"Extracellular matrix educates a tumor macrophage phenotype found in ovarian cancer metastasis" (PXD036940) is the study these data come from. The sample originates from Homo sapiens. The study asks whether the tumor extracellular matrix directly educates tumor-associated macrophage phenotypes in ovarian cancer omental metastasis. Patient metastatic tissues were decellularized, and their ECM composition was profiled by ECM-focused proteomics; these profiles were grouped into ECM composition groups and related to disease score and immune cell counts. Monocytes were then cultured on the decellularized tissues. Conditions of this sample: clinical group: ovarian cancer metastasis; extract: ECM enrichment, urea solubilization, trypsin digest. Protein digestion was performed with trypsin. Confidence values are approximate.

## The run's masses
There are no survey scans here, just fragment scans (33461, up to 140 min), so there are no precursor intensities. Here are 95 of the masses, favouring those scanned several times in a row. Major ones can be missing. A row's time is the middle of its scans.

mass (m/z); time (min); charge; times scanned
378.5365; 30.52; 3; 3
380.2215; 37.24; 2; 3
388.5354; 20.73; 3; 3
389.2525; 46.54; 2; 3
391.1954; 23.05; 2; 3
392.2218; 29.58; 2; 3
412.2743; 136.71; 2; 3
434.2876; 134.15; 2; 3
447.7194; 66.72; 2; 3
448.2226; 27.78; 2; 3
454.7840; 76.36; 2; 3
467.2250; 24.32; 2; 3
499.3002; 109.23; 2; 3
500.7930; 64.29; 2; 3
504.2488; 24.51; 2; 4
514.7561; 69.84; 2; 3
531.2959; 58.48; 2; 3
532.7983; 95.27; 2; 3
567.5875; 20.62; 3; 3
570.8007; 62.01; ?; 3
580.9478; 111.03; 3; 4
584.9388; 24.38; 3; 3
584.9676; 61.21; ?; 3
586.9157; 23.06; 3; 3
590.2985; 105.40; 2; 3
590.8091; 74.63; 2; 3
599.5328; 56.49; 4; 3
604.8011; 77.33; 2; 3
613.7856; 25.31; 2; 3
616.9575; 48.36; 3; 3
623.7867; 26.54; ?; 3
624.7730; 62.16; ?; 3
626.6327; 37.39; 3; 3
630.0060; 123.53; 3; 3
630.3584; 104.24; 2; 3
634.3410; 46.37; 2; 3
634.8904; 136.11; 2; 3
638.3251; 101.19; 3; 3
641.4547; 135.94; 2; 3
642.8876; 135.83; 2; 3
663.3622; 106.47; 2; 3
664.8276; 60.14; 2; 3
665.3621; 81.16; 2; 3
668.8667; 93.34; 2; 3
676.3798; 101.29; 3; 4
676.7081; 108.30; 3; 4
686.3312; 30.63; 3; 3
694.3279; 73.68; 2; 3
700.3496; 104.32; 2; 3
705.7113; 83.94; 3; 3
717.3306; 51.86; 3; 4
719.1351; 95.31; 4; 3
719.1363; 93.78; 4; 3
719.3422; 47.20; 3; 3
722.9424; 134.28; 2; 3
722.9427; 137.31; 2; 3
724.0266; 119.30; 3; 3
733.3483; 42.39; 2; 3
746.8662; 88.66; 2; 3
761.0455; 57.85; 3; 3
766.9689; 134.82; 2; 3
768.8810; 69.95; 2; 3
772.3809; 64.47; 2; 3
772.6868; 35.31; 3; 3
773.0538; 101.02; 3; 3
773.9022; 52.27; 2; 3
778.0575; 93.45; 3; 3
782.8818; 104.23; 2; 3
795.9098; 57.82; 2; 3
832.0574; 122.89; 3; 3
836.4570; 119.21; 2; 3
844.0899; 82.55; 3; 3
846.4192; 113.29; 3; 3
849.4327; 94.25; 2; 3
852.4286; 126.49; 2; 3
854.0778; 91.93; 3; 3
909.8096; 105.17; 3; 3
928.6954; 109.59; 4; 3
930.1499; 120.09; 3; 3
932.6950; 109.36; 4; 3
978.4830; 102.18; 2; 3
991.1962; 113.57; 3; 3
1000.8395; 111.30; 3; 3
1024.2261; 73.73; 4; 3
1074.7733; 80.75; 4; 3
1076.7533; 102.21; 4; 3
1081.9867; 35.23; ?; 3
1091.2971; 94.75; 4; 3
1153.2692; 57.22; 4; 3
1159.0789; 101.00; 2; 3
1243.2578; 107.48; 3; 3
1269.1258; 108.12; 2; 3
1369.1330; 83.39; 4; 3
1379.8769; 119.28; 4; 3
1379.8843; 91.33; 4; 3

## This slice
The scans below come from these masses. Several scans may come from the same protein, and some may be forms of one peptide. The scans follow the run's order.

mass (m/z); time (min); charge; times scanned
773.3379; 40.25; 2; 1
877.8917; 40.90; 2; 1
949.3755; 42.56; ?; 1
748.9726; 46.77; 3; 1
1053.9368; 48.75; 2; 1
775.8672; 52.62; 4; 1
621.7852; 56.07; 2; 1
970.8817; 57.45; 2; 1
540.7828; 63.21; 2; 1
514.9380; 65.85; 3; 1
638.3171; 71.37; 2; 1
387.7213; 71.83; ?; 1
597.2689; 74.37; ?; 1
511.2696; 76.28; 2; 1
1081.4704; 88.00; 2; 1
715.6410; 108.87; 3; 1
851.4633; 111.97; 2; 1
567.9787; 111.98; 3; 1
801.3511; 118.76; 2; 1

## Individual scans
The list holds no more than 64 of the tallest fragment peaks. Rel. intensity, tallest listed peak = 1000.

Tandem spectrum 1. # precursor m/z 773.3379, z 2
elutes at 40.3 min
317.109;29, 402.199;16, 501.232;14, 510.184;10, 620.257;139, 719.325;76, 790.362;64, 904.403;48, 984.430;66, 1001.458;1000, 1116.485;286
Assignments: y5 = 620.257 | y6 +V = 719.325 | y7 +A = 790.362 | y8 +N = 904.403 | y9 +P = 1001.458 | y9²⁺ = 501.232 | y10 +D = 1116.485 | b3 +SDN = 317.109 | y9-NH3 = 984.430
Proposed peptide: SDNIDPNAVGNC[Carbamidomethyl]NR
Match confidence: 0.99
From: Laminin subunit gamma-1 (LAMC1, P11047)

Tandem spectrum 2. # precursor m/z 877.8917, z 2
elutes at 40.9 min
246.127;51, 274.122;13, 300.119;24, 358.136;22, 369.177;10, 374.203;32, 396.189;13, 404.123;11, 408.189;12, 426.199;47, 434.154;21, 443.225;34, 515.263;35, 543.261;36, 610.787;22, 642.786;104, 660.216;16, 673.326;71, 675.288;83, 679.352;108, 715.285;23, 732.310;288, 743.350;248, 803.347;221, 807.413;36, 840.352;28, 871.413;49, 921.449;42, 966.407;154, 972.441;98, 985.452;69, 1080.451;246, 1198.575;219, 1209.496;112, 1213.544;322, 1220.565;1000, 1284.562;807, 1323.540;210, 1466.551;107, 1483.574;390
Assignments: y7 = 743.350 | y9 +GA = 871.413 | y10 +N = 985.452 | y13 +P[Oxidation]GE = 1284.562 | y13²⁺ = 642.786 | b4 = 358.136 | y7-CH4SO = 679.352 | y9-CH4SO = 807.413 | y10-CH4SO = 921.449 | y13-CH4SO = 1220.565 | y13-CH4SO²⁺ = 610.787 | internal P[Oxidation]GE = 300.119
Proposed peptide: GENGLP[Oxidation]GENGAP[Oxidation]GPM[Oxidation]GPR
Match confidence: 0.20
Next best: GENGLP[Oxidation]GENGAP[Oxidation]GP[Oxidation]MGPR (0.10); GENGLP[Oxidation]GENGAP[Oxidation]GPMGP[Oxidation]R (0.10)
From: Collagen alpha-1(III) chain (COL3A1, P02461), if the peptide is right

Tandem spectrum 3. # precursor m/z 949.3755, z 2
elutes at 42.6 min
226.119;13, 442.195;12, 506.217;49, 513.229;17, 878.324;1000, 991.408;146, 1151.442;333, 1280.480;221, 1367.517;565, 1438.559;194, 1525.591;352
Assignments: y4 = 506.217 | y7 +PC[Carbamidomethyl]D = 878.324 | y8 +L = 991.408 | y9 +C[Carbamidomethyl] = 1151.442 | y10 +E = 1280.480 | y11 +S = 1367.517 | y12 +A = 1438.559 | y13 +S = 1525.591 | b3-H2O = 226.119 | b5-H2O = 442.195 | b6-H2O = 513.229
Proposed peptide: ATAESASEC[Carbamidomethyl]LPC[Carbamidomethyl]DC[Carbamidomethyl]NGR
Match confidence: 0.99
From: Laminin subunit gamma-1 (LAMC1, P11047)

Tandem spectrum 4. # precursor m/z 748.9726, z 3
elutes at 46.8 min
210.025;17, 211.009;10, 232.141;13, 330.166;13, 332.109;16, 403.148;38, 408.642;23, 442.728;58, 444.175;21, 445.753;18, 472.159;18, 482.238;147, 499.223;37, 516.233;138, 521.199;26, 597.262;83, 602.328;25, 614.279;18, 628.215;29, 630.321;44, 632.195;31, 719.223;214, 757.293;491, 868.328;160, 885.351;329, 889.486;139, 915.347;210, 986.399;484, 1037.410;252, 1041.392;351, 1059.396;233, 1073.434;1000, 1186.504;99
Assignments: y2 +GR = 232.141 | y4 +SY = 482.238 | y5 +D = 597.262 | y6 +C[Carbamidomethyl] = 757.293 | y7 +Q = 885.351 | y8 +T = 986.399 | y9 +S = 1073.434 | y10 +L = 1186.504 | b4 = 472.159 | b5 +C[Carbamidomethyl] = 632.195 | b6 +S = 719.223 | b7²⁺ +P = 408.642 | b8 +V = 915.347 | b10 +GS = 1059.396 | y7-NH3 = 868.328 | b10-H2O = 1041.392 | b10-H2O²⁺ = 521.199
Proposed peptide: SSC[Carbamidomethyl]HC[Carbamidomethyl]SPVGSLSTQC[Carbamidomethyl]DSYGR
Match confidence: 0.99
From: Laminin subunit gamma-1 (LAMC1, P11047)

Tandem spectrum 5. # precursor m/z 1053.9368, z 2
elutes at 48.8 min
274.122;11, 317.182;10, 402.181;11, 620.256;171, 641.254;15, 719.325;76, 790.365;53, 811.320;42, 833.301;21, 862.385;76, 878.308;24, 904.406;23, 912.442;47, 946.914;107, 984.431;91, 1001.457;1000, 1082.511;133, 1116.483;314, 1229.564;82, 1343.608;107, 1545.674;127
Against scan 1, this peptide measures about 561.20 Da heavier. Shared peaks include scan 1's y5, y6, y7, y8, y9 and y10. Shifted by that mass: that scan's b3 to 878.308 (b7 here).
Assignments: y5 = 620.256 | y6 +V = 719.325 | y7 +A = 790.365 | y8 +N = 904.406 | y9 +P = 1001.457 | y10 +D = 1116.483 | y11 +I = 1229.564 | y12 +N = 1343.608 | y14 +SD = 1545.674 | b2 +LC[Carbamidomethyl] = 274.122 | b3 +Q = 402.181 | b7 = 878.308 | y9-NH3 = 984.431
Proposed peptide: LC[Carbamidomethyl]QC[Carbamidomethyl]SDNIDPNAVGNC[Carbamidomethyl]NR
Match confidence: 0.99
From: Laminin subunit gamma-1 (LAMC1, P11047)

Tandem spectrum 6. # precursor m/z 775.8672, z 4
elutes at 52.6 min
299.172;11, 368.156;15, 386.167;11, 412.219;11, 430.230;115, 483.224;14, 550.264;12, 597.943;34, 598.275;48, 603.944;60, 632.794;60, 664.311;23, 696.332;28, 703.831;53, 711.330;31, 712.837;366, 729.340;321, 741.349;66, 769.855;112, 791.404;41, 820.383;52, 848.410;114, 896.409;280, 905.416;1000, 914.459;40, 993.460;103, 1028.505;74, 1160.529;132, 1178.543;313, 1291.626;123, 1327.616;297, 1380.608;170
Assignments: y4 = 430.230 | y7 +P[Oxidation]GE = 729.340 | y9 +GK = 914.459 | y10 +N = 1028.505 | y13 +P[Oxidation]GE = 1327.616 | y13²⁺ = 664.311 | y14²⁺ +P = 712.837 | y15²⁺ +G = 741.349 | y16²⁺ +G = 769.855 | y17²⁺ +T = 820.383 | y19²⁺ +P[Oxidation]G = 905.416 | y19³⁺ = 603.944 | b11 = 993.460 | b13 +QG = 1178.543 | b14 +L = 1291.626 | y3-H2O = 299.172 | y4-H2O = 412.219 | y6-H2O = 598.275 | y7-H2O = 711.330 | y14-H2O²⁺ = 703.831 | y19-H2O²⁺ = 896.409 | b13-H2O = 1160.529 | internal P[Oxidation]GTGG = 386.167 | internal PP[Oxidation]GPQG = 550.264
Proposed peptide: GDTGPP[Oxidation]GPQGLQGLP[Oxidation]GTGGPP[Oxidation]GENGKP[Oxidation]GEP[Oxidation]GP[Oxidation]K
Match confidence: 0.35
From: Collagen alpha-1(III) chain (COL3A1, P02461), if the peptide is right

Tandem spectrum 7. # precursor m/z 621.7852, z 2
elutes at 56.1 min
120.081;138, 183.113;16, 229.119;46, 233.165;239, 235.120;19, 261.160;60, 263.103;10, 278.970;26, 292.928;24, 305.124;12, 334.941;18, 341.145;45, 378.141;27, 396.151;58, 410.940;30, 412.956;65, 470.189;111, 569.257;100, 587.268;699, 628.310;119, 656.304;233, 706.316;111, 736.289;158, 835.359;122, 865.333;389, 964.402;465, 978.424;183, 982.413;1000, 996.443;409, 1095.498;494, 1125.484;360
Assignments: y6 = 587.268 | y9 +EEH = 982.413 | y10 +L = 1095.498 | b2 +FL = 261.160 | b5 +EEH = 656.304 | b9 = 996.443 | b10 +E = 1125.484 | y2-H2O = 229.119 | y6-H2O = 569.257 | y7-H2O = 706.316 | y8-H2O = 835.359 | y9-H2O = 964.402 | b9-H2O = 978.424 | a2 = 233.165 | a5 = 628.310 | internal HP = 235.120 | internal PGGE = 341.145 | internal EEH-H2O = 378.141 | internal EEH = 396.151 | internal PGGEE = 470.189 | imm(F) = 120.081
Proposed peptide: FLEEHPGGEEV
Match confidence: 0.99
From: Cytochrome b5 (CYB5A, P00167)

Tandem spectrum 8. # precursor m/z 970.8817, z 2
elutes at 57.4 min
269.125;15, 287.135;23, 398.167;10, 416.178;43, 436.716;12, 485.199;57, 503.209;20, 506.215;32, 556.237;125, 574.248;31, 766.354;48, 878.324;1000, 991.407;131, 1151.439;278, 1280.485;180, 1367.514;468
Compared with scan 3, this peptide measures about 43.01 Da heavier. Shared peaks include that scan's y4, y7, y8, y9, y10 and y11.
Assignments: y4 = 506.215 | y7 +PC[Carbamidomethyl]D = 878.324 | y8 +L = 991.407 | y9 +C[Carbamidomethyl] = 1151.439 | y10 +E = 1280.485 | y11 +S = 1367.514 | b3 +[Carbamyl]-ATA = 287.135 | b4 +E = 416.178 | b5 +S = 503.209 | b6 +A = 574.248 | b3-H2O = 269.125 | b4-H2O = 398.167 | b5-H2O = 485.199 | b6-H2O = 556.237
Proposed peptide: [Carbamyl]-ATAESASEC[Carbamidomethyl]LPC[Carbamidomethyl]DC[Carbamidomethyl]NGR
Match confidence: 0.80
From: Laminin subunit gamma-1 (LAMC1, P11047), if the peptide is right

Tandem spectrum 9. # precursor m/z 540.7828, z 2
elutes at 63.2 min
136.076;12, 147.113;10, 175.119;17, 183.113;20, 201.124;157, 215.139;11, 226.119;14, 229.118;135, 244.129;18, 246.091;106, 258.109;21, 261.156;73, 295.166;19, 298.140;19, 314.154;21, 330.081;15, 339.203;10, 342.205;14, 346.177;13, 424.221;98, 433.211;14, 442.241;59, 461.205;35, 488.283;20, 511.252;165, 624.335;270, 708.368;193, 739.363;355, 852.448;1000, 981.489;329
Assignments: y1 +K = 147.113 | y2 +N = 261.156 | y3 +Y = 424.221 | y4 +S = 511.252 | y5 +L = 624.335 | y6 +D = 739.363 | y7 +L = 852.448 | y8 +E = 981.489 | b2 +VE = 229.118 | b3 +L = 342.205 | y2-NH3 = 244.129 | a2 = 201.124 | imm(Y) = 136.076
Proposed peptide: VELDLSYNK
Match confidence: 0.99
From: Lumican (LUM, P51884)

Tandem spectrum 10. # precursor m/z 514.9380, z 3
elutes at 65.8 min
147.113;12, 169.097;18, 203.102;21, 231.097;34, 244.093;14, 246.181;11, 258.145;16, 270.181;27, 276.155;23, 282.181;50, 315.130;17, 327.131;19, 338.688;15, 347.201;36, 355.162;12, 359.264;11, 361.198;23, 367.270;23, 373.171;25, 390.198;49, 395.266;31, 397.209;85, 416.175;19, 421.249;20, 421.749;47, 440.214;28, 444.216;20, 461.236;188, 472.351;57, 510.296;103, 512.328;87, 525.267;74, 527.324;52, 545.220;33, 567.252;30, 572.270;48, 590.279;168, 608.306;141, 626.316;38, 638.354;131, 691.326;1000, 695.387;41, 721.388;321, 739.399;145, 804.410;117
Assignments: y1 +K = 147.113 | y2 +E = 276.155 | y3 +N = 390.198 | y4 +A = 461.236 | y5 +E = 590.279 | y6 +T = 691.326 | y7 +I = 804.410 | b3 +IPA = 282.181 | b4 +I = 395.266 | b5 +N[Deamidated] = 510.296 | b6 +Q = 638.354 | b7 +T = 739.399 | y2-H2O = 258.145 | y3-NH3 = 373.171 | y5-H2O = 572.270 | b7-H2O = 721.388 | a4 = 367.270 | internal PA = 169.097 | internal TE-CO = 203.102 | internal TE = 231.097 | internal N[Deamidated]Q = 244.093 | internal EAN = 315.130 | internal PAIN[Deamidated] = 397.209 | internal TEAN = 416.175 | internal PAIN[Deamidated]Q = 525.267 | internal PAIN[Deamidated]QT = 626.316
Proposed peptide: IPAIN[Deamidated]QTITEANEK
Match confidence: 0.90
Next best: IPAINQ[Deamidated]TITEANEK (0.10)
From: Laminin subunit gamma-1 (LAMC1, P11047)

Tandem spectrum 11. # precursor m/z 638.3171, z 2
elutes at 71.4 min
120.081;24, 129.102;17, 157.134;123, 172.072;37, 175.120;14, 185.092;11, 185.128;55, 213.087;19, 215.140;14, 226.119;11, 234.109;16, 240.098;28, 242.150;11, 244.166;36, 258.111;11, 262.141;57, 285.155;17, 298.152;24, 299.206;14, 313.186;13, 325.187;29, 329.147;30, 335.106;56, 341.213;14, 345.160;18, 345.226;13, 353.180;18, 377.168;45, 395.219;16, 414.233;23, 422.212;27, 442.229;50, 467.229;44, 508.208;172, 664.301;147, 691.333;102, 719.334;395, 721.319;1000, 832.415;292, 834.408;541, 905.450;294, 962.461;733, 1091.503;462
Assignments: y2 +DK = 262.141 | y3 +D = 377.168 | y4 +M = 508.208 | y6 +GV = 664.301 | y7 +G = 721.319 | y8 +L = 834.408 | y9 +A = 905.450 | y10 +G = 962.461 | y11 +E = 1091.503 | b2 +AL = 185.128 | b5 +EGA = 442.229 | y1-H2O = 129.102 | b4-H2O = 353.180 | a2 = 157.134 | a5 = 414.233 | internal EGA-H2O = 240.098 | internal GAL = 242.150 | internal EGA = 258.111 | internal GGVM = 345.160
Proposed peptide: ALEGALGGVMDDK
Match confidence: 0.99
From: Dysferlin (DYSF, O75923)

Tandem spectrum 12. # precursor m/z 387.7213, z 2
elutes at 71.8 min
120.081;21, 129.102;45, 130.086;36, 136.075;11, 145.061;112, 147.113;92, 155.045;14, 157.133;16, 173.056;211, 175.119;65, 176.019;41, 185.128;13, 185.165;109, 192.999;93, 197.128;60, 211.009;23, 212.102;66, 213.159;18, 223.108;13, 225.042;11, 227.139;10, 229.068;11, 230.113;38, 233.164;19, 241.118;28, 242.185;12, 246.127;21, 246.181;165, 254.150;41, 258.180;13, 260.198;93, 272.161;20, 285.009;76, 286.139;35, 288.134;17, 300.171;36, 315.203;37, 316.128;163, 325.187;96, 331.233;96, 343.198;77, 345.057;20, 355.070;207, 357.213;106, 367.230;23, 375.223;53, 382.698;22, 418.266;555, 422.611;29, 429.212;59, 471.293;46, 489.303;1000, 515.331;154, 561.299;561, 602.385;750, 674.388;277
Assignments: y1 +K = 147.113 | y2 +L = 260.198 | y4 +QT = 489.303 | y5 +I = 602.385 | b2 +GD = 173.056 | b3 +I = 286.139 | y1-H2O = 129.102 | y1-NH3 = 130.086 | y2-H2O = 242.185 | y4-H2O = 471.293 | b2-H2O = 155.045 | a2 = 145.061 | internal IQT-H2O = 325.187 | internal IQT = 343.198
Proposed peptide: GDIQTLK
Match confidence: 0.65
From: Sentrin-specific protease 2 (SENP2, Q9HC62), if the peptide is right

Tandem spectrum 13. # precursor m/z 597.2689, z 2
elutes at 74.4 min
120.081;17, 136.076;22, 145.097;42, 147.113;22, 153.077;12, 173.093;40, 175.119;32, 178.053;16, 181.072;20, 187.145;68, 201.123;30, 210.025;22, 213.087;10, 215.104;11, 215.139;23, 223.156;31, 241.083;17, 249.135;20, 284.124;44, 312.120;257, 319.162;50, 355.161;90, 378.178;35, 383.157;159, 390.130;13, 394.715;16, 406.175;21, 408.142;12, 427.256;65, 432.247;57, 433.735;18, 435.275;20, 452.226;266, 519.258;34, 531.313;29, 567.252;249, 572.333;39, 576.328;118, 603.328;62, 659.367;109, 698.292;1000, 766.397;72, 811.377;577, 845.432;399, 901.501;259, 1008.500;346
Assignments: y1 +R = 175.119 | y3 +YN = 452.226 | y4 +D = 567.252 | y5 +M = 698.292 | y6 +I = 811.377 | b2 +[Gln->pyro-Glu]-QE = 241.083 | b3 +A = 312.120 | b4 +A = 383.157 | a2 = 213.087 | a3 = 284.124 | a4 = 355.161 | imm(Y) = 136.076
Proposed peptide: [Gln->pyro-Glu]-QEAAIMDYNR
Match confidence: 0.99
From: Laminin subunit gamma-1 (LAMC1, P11047)

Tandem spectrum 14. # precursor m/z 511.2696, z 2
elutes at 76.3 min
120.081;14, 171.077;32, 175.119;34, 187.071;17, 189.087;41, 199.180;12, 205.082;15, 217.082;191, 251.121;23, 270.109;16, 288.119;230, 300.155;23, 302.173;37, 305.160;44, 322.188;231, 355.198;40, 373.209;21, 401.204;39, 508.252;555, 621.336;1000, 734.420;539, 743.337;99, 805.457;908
Assignments: y1 +R = 175.119 | y2 +F = 322.188 | y4 +GE = 508.252 | y5 +L = 621.336 | y6 +L = 734.420 | y7 +A = 805.457 | b2 +TD = 217.082 | b3 +A = 288.119 | b4 +L = 401.204 | y2-NH3 = 305.160 | b3-H2O = 270.109 | a2 = 189.087 | a4 = 373.209 | internal DA = 187.071 | internal DAL = 300.155 | imm(F) = 120.081
Proposed peptide: TDALLGEFR
Match confidence: 0.99
From: Dysferlin (DYSF, O75923)

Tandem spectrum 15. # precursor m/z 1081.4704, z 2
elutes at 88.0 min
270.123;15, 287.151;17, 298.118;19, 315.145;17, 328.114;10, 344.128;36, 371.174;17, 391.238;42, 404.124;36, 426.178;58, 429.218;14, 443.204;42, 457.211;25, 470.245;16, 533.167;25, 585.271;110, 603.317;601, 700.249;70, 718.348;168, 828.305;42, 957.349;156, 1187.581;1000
Assignments: y3 +MIK = 391.238 | y5 +PD = 603.317 | y6 +D = 718.348 | y10 = 1187.581 | b2 +QW = 315.145 | b3 +Q = 443.204 | b2-NH3 = 298.118 | b3-NH3 = 426.178 | b5-H2O = 700.249 | b6-H2O = 828.305 | b7-H2O = 957.349 | a2 = 287.151 | internal DPD = 328.114 | internal PDM = 344.128 | internal PC[Carbamidomethyl]L = 371.174 | internal QC[Carbamidomethyl]D = 404.124 | internal PDMI = 457.211 | internal PC[Carbamidomethyl]LV = 470.245 | internal C[Carbamidomethyl]DQE = 533.167 | internal PC[Carbamidomethyl]LVD = 585.271
Proposed peptide: QWQC[Carbamidomethyl]DQEPC[Carbamidomethyl]LVDPDMIK
Match confidence: 0.90
From: Tubulointerstitial nephritis antigen-like (TINAGL1, Q9GZM7)

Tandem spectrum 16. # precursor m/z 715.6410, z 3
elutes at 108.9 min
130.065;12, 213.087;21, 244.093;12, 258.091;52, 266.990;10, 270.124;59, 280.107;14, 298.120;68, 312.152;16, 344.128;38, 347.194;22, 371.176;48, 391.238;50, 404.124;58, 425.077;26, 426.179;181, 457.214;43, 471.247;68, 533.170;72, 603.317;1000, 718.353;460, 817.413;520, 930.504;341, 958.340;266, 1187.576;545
Relative to scan 15, this peptide measures about 17.03 Da lighter. Recurring here: scan 15's y3, y5, y6 and y10. Moved by the same mass: that scan's b2 to 298.120, b3 to 426.179.
Assignments: y3 +MIK = 391.238 | y5 +PD = 603.317 | y6 +D = 718.353 | y7 +V = 817.413 | y8 +L = 930.504 | y10 +PC[Carbamidomethyl] = 1187.576 | b2 +[Gln->pyro-Glu]-QW = 298.120 | b3 +Q = 426.179 | b7 = 958.340 | b2-H2O = 280.107 | a2 = 270.124 | internal DP = 213.087 | internal DQ = 244.093 | internal PC[Carbamidomethyl] = 258.091 | internal PDM = 344.128 | internal PC[Carbamidomethyl]L = 371.176 | internal QC[Carbamidomethyl]D = 404.124 | internal PDMI = 457.214 | internal C[Carbamidomethyl]DQE = 533.170
Proposed peptide: [Gln->pyro-Glu]-QWQC[Carbamidomethyl]DQEPC[Carbamidomethyl]LVDPDMIK
Match confidence: 0.99
From: Tubulointerstitial nephritis antigen-like (TINAGL1, Q9GZM7)

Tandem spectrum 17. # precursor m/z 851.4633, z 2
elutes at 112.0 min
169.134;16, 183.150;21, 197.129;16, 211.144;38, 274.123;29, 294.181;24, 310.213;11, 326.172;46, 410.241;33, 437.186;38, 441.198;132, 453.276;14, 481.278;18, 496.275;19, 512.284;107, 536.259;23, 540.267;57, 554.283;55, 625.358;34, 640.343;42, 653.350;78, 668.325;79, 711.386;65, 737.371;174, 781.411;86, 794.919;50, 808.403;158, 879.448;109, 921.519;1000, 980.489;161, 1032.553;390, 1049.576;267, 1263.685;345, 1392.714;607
Assignments: y2 +FK = 294.181 | y4 +AF = 512.284 | y5 +Q = 640.343 | y6 +A = 711.386 | y8 +PL = 921.519 | y9 +Q = 1049.576 | y11 +DV = 1263.685 | y12 +E = 1392.714 | y14²⁺ +PV = 794.919 | b2 +LP = 211.144 | b3 +V = 310.213 | b5 +ED = 554.283 | b6 +V = 653.350 | b7 +Q = 781.411 | y9-NH3 = 1032.553 | a2 = 183.150 | a6 = 625.358 | internal PV-CO = 169.134 | internal PV = 197.129 | internal PVE = 326.172 | internal QPLA = 410.241 | internal PVED = 441.198 | internal PLAQA = 481.278 | internal PVEDV = 540.267 | internal PVEDVQ = 668.325
Proposed peptide: LPVEDVQPLAQAFFK
Match confidence: 0.99
From: ABC-type organic anion transporter ABCA8 (ABCA8, O94911)

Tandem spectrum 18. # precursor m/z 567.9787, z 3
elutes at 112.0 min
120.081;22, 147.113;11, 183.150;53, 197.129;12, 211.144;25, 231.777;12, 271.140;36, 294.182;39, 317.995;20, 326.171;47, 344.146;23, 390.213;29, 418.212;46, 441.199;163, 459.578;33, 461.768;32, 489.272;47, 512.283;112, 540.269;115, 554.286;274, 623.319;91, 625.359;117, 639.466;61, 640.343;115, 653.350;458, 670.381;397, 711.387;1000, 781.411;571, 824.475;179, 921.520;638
The same neutral mass as scan 17, at another charge and at about the same time. The peaks in common include scan 17's b5, b6, b7, y2, y4, y5, y6 and y8.
Assignments: y1 +K = 147.113 | y2 +F = 294.182 | y4 +AF = 512.283 | y5 +Q = 640.343 | y6 +A = 711.387 | y7 +L = 824.475 | y8 +P = 921.520 | b2 +LP = 211.144 | b5 +VED = 554.286 | b6 +V = 653.350 | b7 +Q = 781.411 | y5-NH3 = 623.319 | a2 = 183.150 | a6 = 625.359 | internal PV = 197.129 | internal AQA = 271.140 | internal PVE = 326.171 | internal VED = 344.146 | internal AQAF = 418.212 | internal PVED = 441.199 | internal PVEDV = 540.269 | imm(F) = 120.081
Proposed peptide: LPVEDVQPLAQAFFK
Match confidence: 0.99
From: ABC-type organic anion transporter ABCA8 (ABCA8, O94911)

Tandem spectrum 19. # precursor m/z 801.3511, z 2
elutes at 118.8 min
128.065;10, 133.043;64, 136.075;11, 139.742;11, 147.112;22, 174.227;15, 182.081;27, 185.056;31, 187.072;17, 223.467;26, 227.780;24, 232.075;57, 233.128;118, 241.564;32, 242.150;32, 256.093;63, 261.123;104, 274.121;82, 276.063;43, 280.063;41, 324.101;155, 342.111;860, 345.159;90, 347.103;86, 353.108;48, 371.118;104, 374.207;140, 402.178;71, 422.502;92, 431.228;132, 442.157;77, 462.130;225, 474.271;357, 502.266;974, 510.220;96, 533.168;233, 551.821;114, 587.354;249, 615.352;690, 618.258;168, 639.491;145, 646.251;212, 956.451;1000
Assignments: y1 +Y = 182.081 | y2 +C[Carbamidomethyl] = 342.111 | y8 = 956.451 | b2 +AD = 187.072 | b4 +DC[Carbamidomethyl] = 462.130 | b5 +A = 533.168 | b6 +L = 646.251 | y2-H2O = 324.101 | a6 = 618.258 | internal LGA = 242.150 | internal C[Carbamidomethyl]AL = 345.159 | internal DC[Carbamidomethyl]A = 347.103 | internal LPY = 374.207 | internal PYLG = 431.228 | internal PYLGA = 502.266 | internal PYLGAI = 615.352 | imm(C(cam)) = 133.043 | imm(Y) = 136.075
Proposed peptide: ADDC[Carbamidomethyl]ALPYLGAIC[Carbamidomethyl]Y
Match confidence: 0.85
From: Tubulointerstitial nephritis antigen-like (TINAGL1, Q9GZM7)

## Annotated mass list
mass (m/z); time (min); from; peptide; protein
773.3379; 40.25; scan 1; SDNIDPNAVGNC[Carbamidomethyl]NR; LAMC1
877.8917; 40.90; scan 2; GENGLP[Oxidation]GENGAP[Oxidation]GPM[Oxidation]GPR (only a guess); COL3A1, if the peptide is right
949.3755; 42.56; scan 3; ATAESASEC[Carbamidomethyl]LPC[Carbamidomethyl]DC[Carbamidomethyl]NGR; LAMC1
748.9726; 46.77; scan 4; SSC[Carbamidomethyl]HC[Carbamidomethyl]SPVGSLSTQC[Carbamidomethyl]DSYGR; LAMC1
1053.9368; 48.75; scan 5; LC[Carbamidomethyl]QC[Carbamidomethyl]SDNIDPNAVGNC[Carbamidomethyl]NR; LAMC1
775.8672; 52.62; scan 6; GDTGPP[Oxidation]GPQGLQGLP[Oxidation]GTGGPP[Oxidation]GENGKP[Oxidation]GEP[Oxidation]GP[Oxidation]K (only a guess); COL3A1, if the peptide is right
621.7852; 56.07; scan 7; FLEEHPGGEEV; CYB5A
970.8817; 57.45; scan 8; [Carbamyl]-ATAESASEC[Carbamidomethyl]LPC[Carbamidomethyl]DC[Carbamidomethyl]NGR (uncertain); LAMC1, if the peptide is right
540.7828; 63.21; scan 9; VELDLSYNK; LUM
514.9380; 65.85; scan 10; IPAIN[Deamidated]QTITEANEK (site uncertain); LAMC1
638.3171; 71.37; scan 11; ALEGALGGVMDDK; DYSF
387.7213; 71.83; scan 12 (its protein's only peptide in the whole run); GDIQTLK (uncertain); SENP2, if the peptide is right (rests on one peptide)
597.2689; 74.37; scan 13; [Gln->pyro-Glu]-QEAAIMDYNR; LAMC1
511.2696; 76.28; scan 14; TDALLGEFR; DYSF
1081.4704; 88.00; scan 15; QWQC[Carbamidomethyl]DQEPC[Carbamidomethyl]LVDPDMIK; TINAGL1
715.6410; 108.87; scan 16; [Gln->pyro-Glu]-QWQC[Carbamidomethyl]DQEPC[Carbamidomethyl]LVDPDMIK; TINAGL1
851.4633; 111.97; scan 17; LPVEDVQPLAQAFFK; ABCA8
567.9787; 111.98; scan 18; LPVEDVQPLAQAFFK; ABCA8
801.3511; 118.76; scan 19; ADDC[Carbamidomethyl]ALPYLGAIC[Carbamidomethyl]Y; TINAGL1

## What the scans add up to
- Scans 1, 3, 4, 5, 10 and 13: 6 peptides of Laminin subunit gamma-1 (LAMC1, P11047). These scans cover residues 331-347, 396-415, 827-844, 1391-1404 and 1568-1577 of its 1609 residues. Scan 8 may belong here too.
- Scans 11 and 14: 2 peptides of Dysferlin (DYSF, O75923). These scans cover residues 294-302 and 1111-1123 of its 2080 residues.
- Scans 15, 16 and 19: 2 peptides of Tubulointerstitial nephritis antigen-like (TINAGL1, Q9GZM7). These scans cover residues 59-72 and 132-148 of its 467 residues.